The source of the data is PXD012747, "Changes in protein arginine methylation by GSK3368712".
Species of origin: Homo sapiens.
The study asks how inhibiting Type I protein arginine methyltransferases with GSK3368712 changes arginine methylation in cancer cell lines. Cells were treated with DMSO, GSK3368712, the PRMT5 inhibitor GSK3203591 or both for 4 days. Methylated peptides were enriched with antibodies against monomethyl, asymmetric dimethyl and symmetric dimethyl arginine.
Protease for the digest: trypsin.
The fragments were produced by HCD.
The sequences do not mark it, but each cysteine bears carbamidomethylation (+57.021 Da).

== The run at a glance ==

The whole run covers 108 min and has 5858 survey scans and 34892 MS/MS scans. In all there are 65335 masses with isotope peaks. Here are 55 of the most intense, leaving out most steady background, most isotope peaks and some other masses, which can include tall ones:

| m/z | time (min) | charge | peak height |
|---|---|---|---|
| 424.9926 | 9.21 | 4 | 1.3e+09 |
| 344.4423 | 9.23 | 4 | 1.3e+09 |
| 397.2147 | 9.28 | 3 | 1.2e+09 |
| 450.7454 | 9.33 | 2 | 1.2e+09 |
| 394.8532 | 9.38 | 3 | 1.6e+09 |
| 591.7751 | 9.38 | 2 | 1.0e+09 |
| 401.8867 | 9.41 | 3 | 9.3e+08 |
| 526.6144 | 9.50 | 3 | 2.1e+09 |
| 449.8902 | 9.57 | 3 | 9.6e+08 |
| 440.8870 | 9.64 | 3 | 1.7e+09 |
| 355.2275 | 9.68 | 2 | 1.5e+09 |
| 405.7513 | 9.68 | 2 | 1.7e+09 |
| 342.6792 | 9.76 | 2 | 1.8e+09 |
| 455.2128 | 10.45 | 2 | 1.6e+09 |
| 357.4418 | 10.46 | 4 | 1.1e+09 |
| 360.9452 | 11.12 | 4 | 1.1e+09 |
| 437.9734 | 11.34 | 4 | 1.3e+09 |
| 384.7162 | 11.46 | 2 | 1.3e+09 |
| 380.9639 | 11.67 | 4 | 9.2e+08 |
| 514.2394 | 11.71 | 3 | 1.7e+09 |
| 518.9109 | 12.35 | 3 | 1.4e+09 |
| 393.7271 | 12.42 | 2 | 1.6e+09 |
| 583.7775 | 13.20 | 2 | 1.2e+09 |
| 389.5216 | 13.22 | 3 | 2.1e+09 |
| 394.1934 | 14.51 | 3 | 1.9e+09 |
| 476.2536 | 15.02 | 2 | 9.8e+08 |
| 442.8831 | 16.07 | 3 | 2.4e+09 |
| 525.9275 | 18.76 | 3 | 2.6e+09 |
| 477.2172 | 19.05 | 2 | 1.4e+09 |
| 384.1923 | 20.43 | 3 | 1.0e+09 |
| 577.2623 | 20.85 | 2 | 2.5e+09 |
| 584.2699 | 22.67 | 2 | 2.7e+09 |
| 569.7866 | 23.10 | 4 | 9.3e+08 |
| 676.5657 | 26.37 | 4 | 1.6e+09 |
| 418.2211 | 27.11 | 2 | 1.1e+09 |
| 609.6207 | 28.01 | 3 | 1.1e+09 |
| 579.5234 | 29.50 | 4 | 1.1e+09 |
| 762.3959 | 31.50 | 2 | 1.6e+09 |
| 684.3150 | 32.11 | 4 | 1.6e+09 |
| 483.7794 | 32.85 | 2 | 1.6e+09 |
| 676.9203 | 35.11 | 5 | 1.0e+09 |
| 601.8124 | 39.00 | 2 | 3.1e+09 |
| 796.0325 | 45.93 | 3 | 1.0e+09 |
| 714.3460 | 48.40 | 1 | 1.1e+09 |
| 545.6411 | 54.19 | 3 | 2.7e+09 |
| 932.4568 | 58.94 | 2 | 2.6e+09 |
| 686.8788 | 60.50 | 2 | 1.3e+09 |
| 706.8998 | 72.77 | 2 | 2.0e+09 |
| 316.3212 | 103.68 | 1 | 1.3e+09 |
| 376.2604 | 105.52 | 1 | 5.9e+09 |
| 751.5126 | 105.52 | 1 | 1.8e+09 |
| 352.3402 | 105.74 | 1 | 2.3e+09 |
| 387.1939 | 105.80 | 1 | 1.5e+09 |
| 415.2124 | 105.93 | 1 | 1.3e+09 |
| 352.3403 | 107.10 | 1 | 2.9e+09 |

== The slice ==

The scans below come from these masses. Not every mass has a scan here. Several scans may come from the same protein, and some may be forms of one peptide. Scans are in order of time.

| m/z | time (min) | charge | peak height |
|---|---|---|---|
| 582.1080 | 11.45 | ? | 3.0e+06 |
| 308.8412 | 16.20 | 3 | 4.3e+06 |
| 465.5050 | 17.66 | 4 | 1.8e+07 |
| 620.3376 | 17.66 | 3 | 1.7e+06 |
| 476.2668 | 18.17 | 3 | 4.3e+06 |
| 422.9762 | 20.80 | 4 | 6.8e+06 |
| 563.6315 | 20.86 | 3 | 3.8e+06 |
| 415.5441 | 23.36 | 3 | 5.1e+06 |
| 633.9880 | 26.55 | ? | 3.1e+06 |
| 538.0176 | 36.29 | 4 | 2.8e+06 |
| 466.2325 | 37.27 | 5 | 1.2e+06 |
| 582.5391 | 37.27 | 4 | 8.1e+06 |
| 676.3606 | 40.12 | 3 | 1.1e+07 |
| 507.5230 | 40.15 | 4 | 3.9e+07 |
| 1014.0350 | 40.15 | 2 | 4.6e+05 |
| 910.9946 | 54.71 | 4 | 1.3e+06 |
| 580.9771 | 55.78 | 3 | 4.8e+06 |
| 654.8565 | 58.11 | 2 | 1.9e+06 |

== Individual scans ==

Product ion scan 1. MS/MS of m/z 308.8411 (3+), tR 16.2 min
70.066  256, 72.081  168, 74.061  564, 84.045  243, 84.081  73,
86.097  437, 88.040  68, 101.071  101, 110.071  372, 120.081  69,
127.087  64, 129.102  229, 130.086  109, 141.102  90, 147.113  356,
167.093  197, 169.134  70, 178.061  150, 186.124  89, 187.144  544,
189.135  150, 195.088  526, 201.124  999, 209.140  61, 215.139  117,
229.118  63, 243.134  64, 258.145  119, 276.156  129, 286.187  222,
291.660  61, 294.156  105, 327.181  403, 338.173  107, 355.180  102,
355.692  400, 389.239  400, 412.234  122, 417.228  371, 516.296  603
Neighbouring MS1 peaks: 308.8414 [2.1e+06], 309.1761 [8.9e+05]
Best candidate: TLGHVMPR(me)
Probability correct: 99%
Source protein: 5'-3' exoribonuclease 2 (XRN2, Q9H0D6)
Fragment assignments: [(189.135, "y1"), (286.187, "y2"), (417.228, "y3"), (516.296, "y4"), (327.181, "y5++"), (355.692, "y6++"), (412.234, "y7++"), (215.139, "b2"), (74.061, "a1"), (187.144, "a2"), (167.093, "int. GH-CO"), (195.088, "int. GH"), (294.156, "int. GHV"), (70.066, "imm P"), (72.081, "imm V"), (86.097, "imm L/I"), (110.071, "imm H")]

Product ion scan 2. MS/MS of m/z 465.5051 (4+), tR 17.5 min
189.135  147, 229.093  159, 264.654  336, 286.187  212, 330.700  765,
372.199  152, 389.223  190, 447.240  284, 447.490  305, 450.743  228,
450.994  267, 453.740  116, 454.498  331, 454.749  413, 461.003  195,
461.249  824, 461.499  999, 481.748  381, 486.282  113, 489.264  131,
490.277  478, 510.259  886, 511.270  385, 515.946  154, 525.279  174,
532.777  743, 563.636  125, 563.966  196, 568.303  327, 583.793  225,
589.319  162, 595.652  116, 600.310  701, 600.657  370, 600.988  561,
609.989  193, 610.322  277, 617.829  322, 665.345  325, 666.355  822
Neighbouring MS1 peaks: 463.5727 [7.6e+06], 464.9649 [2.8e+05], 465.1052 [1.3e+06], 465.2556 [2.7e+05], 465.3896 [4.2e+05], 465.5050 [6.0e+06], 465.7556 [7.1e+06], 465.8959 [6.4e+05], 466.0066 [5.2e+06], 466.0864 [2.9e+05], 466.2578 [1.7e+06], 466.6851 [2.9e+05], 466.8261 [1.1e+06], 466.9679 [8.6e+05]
Best candidate: RTNRPGISTTDR(me)GFPR(me)
Probability correct: 90%
Source protein: Polyadenylate-binding protein 2 (PABPN1, Q86U42) (or a close relative)
Fragment assignments: [(189.135, "y1"), (286.187, "y2"), (490.277, "y4"), (330.700, "y5++"), (489.264, "y8++"), (532.777, "y9++"), (589.319, "y10++"), (617.829, "y11++"), (666.355, "y12++"), (568.303, "y15+++"), (372.199, "b3"), (264.654, "b4++"), (600.310, "b11++"), (525.279, "b14+++"), (511.270, "b4-NH3"), (665.345, "b6-NH3"), (389.223, "b7-H2O++"), (461.003, "parent-H2O++++"), (461.249, "parent-NH3++++"), (461.499, "parent-NH3++++ isotope")]

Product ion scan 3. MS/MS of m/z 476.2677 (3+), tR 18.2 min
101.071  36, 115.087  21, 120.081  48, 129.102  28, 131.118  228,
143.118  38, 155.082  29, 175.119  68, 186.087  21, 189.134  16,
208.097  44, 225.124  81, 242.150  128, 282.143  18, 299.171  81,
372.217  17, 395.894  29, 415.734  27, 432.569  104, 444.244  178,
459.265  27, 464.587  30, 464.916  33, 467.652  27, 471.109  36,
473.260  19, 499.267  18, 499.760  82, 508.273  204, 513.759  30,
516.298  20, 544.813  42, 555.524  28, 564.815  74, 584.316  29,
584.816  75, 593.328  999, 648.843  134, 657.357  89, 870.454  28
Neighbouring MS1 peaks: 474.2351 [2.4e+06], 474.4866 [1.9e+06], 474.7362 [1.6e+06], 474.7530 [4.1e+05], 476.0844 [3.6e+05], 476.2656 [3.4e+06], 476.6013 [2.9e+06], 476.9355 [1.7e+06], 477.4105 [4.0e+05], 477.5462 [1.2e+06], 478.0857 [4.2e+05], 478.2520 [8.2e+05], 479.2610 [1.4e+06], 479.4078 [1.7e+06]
Best candidate: LQGLQGSGGR(me)GGGLR
Probability correct: 98%
Source protein: Kinesin-like protein KIF1C (KIF1C, O43896)
Fragment assignments: [(175.119, "y1"), (459.265, "y5"), (372.217, "y8++"), (415.734, "y9++"), (444.244, "y10++"), (508.273, "y11++"), (564.815, "y12++"), (593.328, "y13++"), (657.357, "y14++"), (242.150, "b2"), (299.171, "b3"), (870.454, "y10-NH3"), (499.267, "y11-H2O++"), (499.760, "y11-NH3++"), (584.316, "y13-H2O++"), (584.816, "y13-NH3++"), (648.843, "y14-NH3++"), (225.124, "b2-NH3"), (282.143, "b3-NH3"), (186.087, "int. QG"), (101.071, "imm Q")]

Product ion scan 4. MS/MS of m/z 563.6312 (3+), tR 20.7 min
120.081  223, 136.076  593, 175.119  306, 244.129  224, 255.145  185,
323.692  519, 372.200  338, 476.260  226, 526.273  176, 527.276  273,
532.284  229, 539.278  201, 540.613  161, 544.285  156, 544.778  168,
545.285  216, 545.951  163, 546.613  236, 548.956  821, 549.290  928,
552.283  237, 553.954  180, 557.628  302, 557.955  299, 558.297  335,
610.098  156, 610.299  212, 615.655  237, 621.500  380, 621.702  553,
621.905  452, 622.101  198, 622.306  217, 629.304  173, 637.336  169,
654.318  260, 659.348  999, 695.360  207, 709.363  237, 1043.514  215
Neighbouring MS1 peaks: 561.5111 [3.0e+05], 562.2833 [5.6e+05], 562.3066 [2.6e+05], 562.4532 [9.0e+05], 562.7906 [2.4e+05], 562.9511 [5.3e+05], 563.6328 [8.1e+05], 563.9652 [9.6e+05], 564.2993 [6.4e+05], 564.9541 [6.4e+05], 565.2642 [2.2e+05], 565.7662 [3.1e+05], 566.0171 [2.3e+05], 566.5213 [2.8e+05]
Best candidate: TNRPGISTTDR(me)GFPR
Probability correct: 90%
Source protein: Polyadenylate-binding protein 2 (PABPN1, Q86U42) (or a close relative)
Fragment assignments: [(175.119, "y1"), (476.260, "y4"), (323.692, "y5++"), (659.348, "y12++"), (372.200, "b3"), (526.273, "b5"), (1043.514, "b10"), (709.363, "b13++"), (255.145, "y2-NH3"), (557.628, "parent-H2O+++"), (557.955, "parent-NH3+++"), (120.081, "imm F")]

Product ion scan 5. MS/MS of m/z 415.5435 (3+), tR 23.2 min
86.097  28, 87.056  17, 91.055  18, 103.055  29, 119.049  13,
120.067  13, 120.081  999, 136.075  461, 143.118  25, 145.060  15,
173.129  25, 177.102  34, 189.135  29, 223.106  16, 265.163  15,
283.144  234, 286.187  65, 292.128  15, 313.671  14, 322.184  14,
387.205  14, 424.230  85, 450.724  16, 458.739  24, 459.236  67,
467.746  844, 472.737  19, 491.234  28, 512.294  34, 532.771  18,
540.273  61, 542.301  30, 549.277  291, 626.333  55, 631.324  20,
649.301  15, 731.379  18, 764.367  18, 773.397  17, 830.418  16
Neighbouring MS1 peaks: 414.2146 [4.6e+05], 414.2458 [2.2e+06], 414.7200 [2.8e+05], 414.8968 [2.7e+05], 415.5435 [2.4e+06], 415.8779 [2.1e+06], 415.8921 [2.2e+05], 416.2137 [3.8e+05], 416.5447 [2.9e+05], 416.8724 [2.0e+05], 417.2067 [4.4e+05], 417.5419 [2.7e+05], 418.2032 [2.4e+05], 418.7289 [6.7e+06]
Best candidate: FYSGFNSRPR(me)
Probability correct: 98%
Source protein: Polyadenylate-binding protein 2 (PABPN1, Q86U42) (or a close relative)
Fragment assignments: [(189.135, "y1"), (286.187, "y2"), (265.163, "y4++"), (322.184, "y5++"), (424.230, "y7++"), (467.746, "y8++"), (549.277, "y9++"), (512.294, "y4-NH3"), (626.333, "y5-NH3"), (313.671, "y5-NH3++"), (773.397, "y6-NH3"), (387.205, "y6-NH3++"), (830.418, "y7-NH3"), (458.739, "y8-H2O++"), (459.236, "y8-NH3++"), (540.273, "y9-H2O++"), (283.144, "a2"), (145.060, "int. SG"), (292.128, "int. SGF"), (87.056, "imm N"), (120.081, "imm F"), (136.075, "imm Y")]

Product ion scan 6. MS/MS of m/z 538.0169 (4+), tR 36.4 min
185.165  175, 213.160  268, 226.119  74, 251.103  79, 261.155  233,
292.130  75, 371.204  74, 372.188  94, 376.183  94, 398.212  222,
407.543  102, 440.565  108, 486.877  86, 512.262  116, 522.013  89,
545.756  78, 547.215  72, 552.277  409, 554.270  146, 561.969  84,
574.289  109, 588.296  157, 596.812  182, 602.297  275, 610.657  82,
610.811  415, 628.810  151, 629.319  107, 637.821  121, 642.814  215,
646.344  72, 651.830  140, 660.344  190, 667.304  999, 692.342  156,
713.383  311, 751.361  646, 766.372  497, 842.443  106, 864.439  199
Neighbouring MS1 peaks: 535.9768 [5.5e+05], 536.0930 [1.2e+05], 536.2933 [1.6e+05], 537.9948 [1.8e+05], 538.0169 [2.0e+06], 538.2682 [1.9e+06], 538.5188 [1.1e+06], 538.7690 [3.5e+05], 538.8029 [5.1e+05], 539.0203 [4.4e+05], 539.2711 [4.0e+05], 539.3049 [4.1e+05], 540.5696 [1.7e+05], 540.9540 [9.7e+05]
Best candidate: M(ox)GDFGSIHRPGIVVDYQNK
Probability correct: 90%
Source protein: DBIRD complex subunit ZNF326 (ZNF326, Q5BKZ1)
Fragment assignments: [(261.155, "y2"), (552.277, "y4"), (667.304, "y5"), (766.372, "y6"), (713.383, "y12++"), (610.657, "y16+++"), (642.814, "b12++"), (692.342, "b13++"), (371.204, "y3-H2O"), (372.188, "y3-NH3"), (547.215, "b6-CH4SO"), (292.130, "int. FGS")]

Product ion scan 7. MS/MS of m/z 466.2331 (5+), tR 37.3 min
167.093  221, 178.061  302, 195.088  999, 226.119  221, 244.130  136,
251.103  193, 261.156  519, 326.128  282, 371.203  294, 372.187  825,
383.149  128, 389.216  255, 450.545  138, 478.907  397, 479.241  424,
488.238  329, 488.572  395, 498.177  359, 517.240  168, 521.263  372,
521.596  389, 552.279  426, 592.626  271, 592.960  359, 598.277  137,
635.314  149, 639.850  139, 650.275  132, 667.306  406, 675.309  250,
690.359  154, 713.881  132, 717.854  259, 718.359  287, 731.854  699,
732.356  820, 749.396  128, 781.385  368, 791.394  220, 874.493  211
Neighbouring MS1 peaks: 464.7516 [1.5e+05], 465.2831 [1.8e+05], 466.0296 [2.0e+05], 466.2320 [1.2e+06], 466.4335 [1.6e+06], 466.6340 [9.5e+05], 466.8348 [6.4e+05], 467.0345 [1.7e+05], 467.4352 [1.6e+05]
Compared with scan 6, this peptide measures about 178.09 Da heavier. Shared peaks include that scan's y2, y4 and y5. Moved by the same mass, divided by the ion's charge: scan 6's b12++ to 731.854 (b14++ here), b13++ to 781.385 (b15++ here).
Best candidate: GHMGDFGSIHRPGIVVDYQNK
Probability correct: 99%
Source protein: DBIRD complex subunit ZNF326 (ZNF326, Q5BKZ1)
Fragment assignments: [(261.156, "y2"), (389.216, "y3"), (552.279, "y4"), (667.306, "y5"), (195.088, "b2"), (326.128, "b3"), (383.149, "b4"), (498.177, "b5"), (598.277, "b11++"), (675.309, "b13++"), (450.545, "b13+++"), (731.854, "b14++"), (488.238, "b14+++"), (781.385, "b15++"), (521.263, "b15+++"), (592.626, "b17+++"), (244.130, "y2-NH3"), (371.203, "y3-H2O"), (372.187, "y3-NH3"), (650.275, "y5-NH3"), (167.093, "a2"), (488.572, "b14+++ isotope"), (521.596, "b15+++ isotope"), (592.960, "b17+++ isotope"), (732.356, "b14++ isotope")]

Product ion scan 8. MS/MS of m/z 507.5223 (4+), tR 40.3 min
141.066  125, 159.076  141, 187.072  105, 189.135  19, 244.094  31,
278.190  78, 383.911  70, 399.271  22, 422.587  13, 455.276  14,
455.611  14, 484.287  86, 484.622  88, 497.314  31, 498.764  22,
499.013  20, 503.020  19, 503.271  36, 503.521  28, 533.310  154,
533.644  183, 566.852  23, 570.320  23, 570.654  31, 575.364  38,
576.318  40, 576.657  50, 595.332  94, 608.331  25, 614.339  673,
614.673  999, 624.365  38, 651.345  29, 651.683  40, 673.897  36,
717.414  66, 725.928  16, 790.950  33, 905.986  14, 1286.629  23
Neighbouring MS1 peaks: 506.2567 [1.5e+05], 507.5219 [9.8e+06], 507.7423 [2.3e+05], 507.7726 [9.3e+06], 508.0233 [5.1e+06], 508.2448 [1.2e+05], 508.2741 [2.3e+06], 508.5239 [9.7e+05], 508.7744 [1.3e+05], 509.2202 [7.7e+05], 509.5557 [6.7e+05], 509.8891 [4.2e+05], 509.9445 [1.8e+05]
Best candidate: GEGGEFSVDRPIIDRPIR(me)
Probability correct: 90%
Other candidates: GEGGEFSVDRPIIDR(me)PIR, probability 10%
Localization is not certain.
Source protein: SERPINE1 mRNA-binding protein 1 (SERBP1, Q8NC51)
Fragment assignments, assuming the first: [(189.135, "y1"), (399.271, "y3"), (278.190, "y4++"), (497.314, "y8++"), (575.364, "y9++"), (383.911, "y9+++"), (455.276, "y11+++"), (725.928, "y12++"), (484.287, "y12+++"), (533.310, "y13+++"), (595.332, "y15+++"), (614.339, "y16+++"), (187.072, "b2"), (244.094, "b3"), (566.852, "y9-NH3++"), (624.365, "y10-NH3++"), (673.897, "y11-NH3++"), (717.414, "y12-NH3++"), (790.950, "y13-NH3++"), (159.076, "a2"), (503.020, "parent-H2O++++"), (455.611, "y11+++ isotope"), (484.622, "y12+++ isotope"), (503.271, "parent-H2O++++ isotope"), (503.521, "parent-H2O++++ 2nd isotope"), (533.644, "y13+++ isotope"), (614.673, "y16+++ isotope")]

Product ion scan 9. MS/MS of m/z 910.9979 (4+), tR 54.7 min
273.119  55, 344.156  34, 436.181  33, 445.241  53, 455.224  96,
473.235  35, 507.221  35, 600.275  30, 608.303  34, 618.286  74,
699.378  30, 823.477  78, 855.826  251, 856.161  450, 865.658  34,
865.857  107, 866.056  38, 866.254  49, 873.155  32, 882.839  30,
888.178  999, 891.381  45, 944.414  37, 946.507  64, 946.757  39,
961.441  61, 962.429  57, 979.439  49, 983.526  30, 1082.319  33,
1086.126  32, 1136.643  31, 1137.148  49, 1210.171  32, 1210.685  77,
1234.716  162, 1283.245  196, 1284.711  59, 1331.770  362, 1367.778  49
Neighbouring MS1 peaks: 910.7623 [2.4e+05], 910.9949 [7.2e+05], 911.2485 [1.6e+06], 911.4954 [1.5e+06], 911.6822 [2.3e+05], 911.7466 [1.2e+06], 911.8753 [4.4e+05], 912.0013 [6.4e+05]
Best candidate: GSGTGIYSNAAPPPVTYQGNLYR(me2)PLLR(me2)GQAQIPK
Probability correct: 30%
Source protein: 5'-3' exoribonuclease 2 (XRN2, Q9H0D6), if the peptide is right
Fragment assignments: [(1086.126, "y18++"), (1136.643, "y19++"), (1234.716, "y21++"), (823.477, "y21+++"), (1283.245, "y22++"), (855.826, "y22+++"), (1331.770, "y23++"), (888.178, "y23+++"), (473.235, "b6"), (979.439, "b11"), (455.224, "b6-H2O"), (618.286, "b7-H2O"), (891.381, "b10-NH3"), (961.441, "b11-H2O"), (962.429, "b11-NH3"), (445.241, "a6"), (273.119, "int. SNA"), (344.156, "int. SNAA"), (436.181, "int. YSNA"), (856.161, "y22+++ isotope"), (1137.148, "y19++ isotope")]

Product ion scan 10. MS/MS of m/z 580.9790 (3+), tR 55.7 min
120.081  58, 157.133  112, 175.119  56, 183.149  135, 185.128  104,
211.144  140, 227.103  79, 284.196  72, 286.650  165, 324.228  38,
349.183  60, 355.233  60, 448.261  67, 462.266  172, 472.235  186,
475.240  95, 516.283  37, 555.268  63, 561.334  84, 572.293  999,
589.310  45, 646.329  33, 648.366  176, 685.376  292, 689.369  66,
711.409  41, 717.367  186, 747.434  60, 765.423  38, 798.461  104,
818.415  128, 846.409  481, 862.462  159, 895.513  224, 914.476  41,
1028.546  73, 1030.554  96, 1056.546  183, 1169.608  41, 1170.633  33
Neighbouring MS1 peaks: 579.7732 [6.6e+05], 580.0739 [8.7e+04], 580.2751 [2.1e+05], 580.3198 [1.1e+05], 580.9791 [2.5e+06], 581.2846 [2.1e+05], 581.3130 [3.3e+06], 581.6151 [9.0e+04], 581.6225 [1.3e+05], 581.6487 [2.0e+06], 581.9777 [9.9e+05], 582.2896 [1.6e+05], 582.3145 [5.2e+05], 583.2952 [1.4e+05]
Best candidate: FDR(me)GVGAEPLLPWNR
Probability correct: 99%
Source protein: 5'-3' exoribonuclease 2 (XRN2, Q9H0D6)
Fragment assignments: [(175.119, "y1"), (475.240, "y3"), (572.293, "y4"), (286.650, "y4++"), (685.376, "y5"), (798.461, "y6"), (895.513, "y7"), (448.261, "y7++"), (589.310, "b5"), (646.329, "b6"), (717.367, "b7"), (846.409, "b8"), (472.235, "b9++"), (1056.546, "b10"), (555.268, "y4-NH3"), (689.369, "a7"), (818.415, "a8"), (1028.546, "a10"), (183.149, "int. PL-CO"), (211.144, "int. PL"), (227.103, "int. EP"), (324.228, "int. PLL"), (120.081, "imm F")]

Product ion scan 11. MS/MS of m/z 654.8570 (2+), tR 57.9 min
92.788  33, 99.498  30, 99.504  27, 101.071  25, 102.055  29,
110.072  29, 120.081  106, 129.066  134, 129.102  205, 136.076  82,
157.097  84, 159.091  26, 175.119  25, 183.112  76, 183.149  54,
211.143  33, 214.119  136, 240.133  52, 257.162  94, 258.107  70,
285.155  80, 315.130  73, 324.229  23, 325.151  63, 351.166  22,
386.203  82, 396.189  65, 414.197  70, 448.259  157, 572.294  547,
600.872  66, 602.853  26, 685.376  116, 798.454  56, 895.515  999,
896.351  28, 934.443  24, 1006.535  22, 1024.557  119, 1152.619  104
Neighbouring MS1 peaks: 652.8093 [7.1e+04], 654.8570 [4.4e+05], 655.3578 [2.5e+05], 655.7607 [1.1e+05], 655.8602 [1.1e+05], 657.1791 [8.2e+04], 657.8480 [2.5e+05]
Compared with scan 10, this peptide measures about 432.22 Da lighter. Recurring here: that scan's y1, y4, y5, y6, y7 and y7++. Shifted by that mass: that scan's b5 to 157.097 (b2 here), b6 to 214.119 (b3 here), b7 to 285.155 (b4 here), b8 to 414.197 (b5 here).
Best candidate: GVGAEPLLPWNR
Probability correct: 99%
Source protein: 5'-3' exoribonuclease 2 (XRN2, Q9H0D6)
Fragment assignments: [(175.119, "y1"), (572.294, "y4"), (685.376, "y5"), (798.454, "y6"), (895.515, "y7"), (448.259, "y7++"), (1024.557, "y8"), (1152.619, "y10"), (157.097, "b2"), (214.119, "b3"), (285.155, "b4"), (414.197, "b5"), (1006.535, "y8-H2O"), (396.189, "b5-H2O"), (129.102, "a2"), (257.162, "a4"), (386.203, "a5"), (101.071, "int. GA-CO"), (129.066, "int. GA"), (183.149, "int. PL-CO"), (211.143, "int. PL"), (258.107, "int. GAE"), (324.229, "int. PLL"), (102.055, "imm E"), (159.091, "imm W")]

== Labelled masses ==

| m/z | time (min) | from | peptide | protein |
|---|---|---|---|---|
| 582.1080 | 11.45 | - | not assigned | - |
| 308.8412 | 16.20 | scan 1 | TLGHVMPR(me) | XRN2 |
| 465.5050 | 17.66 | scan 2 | RTNRPGISTTDR(me)GFPR(me) | PABPN1 (or a close relative) |
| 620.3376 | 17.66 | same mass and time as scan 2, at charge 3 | RTNRPGISTTDR(me)GFPR(me) | PABPN1 (or a close relative) |
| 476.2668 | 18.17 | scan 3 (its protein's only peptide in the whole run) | LQGLQGSGGR(me)GGGLR | KIF1C (rests on one peptide) |
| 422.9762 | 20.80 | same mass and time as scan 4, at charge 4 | TNRPGISTTDR(me)GFPR | PABPN1 (or a close relative) |
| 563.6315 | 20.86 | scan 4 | TNRPGISTTDR(me)GFPR | PABPN1 (or a close relative) |
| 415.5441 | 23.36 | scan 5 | FYSGFNSRPR(me) | PABPN1 (or a close relative) |
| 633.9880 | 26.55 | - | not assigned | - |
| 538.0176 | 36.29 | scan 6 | M(ox)GDFGSIHRPGIVVDYQNK | ZNF326 |
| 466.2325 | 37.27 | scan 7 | GHMGDFGSIHRPGIVVDYQNK | ZNF326 |
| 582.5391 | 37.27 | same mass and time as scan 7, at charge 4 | GHMGDFGSIHRPGIVVDYQNK | ZNF326 |
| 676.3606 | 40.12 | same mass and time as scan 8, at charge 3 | GEGGEFSVDRPIIDRPIR(me) (site uncertain) | SERBP1 |
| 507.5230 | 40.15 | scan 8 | GEGGEFSVDRPIIDRPIR(me) (site uncertain) | SERBP1 |
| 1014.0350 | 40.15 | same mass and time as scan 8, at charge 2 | GEGGEFSVDRPIIDRPIR(me) (site uncertain) | SERBP1 |
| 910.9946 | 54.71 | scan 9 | GSGTGIYSNAAPPPVTYQGNLYR(me2)PLLR(me2)GQAQIPK (only a guess) | XRN2, if the peptide is right |
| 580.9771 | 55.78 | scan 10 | FDR(me)GVGAEPLLPWNR | XRN2 |
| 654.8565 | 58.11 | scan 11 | GVGAEPLLPWNR | XRN2 |

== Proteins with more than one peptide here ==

- Scans 1, 10 and 11: 3 peptides of 5'-3' exoribonuclease 2 (XRN2, Q9H0D6). These scans cover residues 817-824 and 881-895 of its 950 residues. Scan 9 may belong here too.
- Scans 2, 4 and 5: 3 peptides of Polyadenylate-binding protein 2 (PABPN1, Q86U42). These scans cover residues 248-263 and 280-289 of its 306 residues. Each could also come from a close relative.
- Scans 6 and 7: 2 peptides of DBIRD complex subunit ZNF326 (ZNF326, Q5BKZ1). These scans cover residues 205-225 of its 582 residues.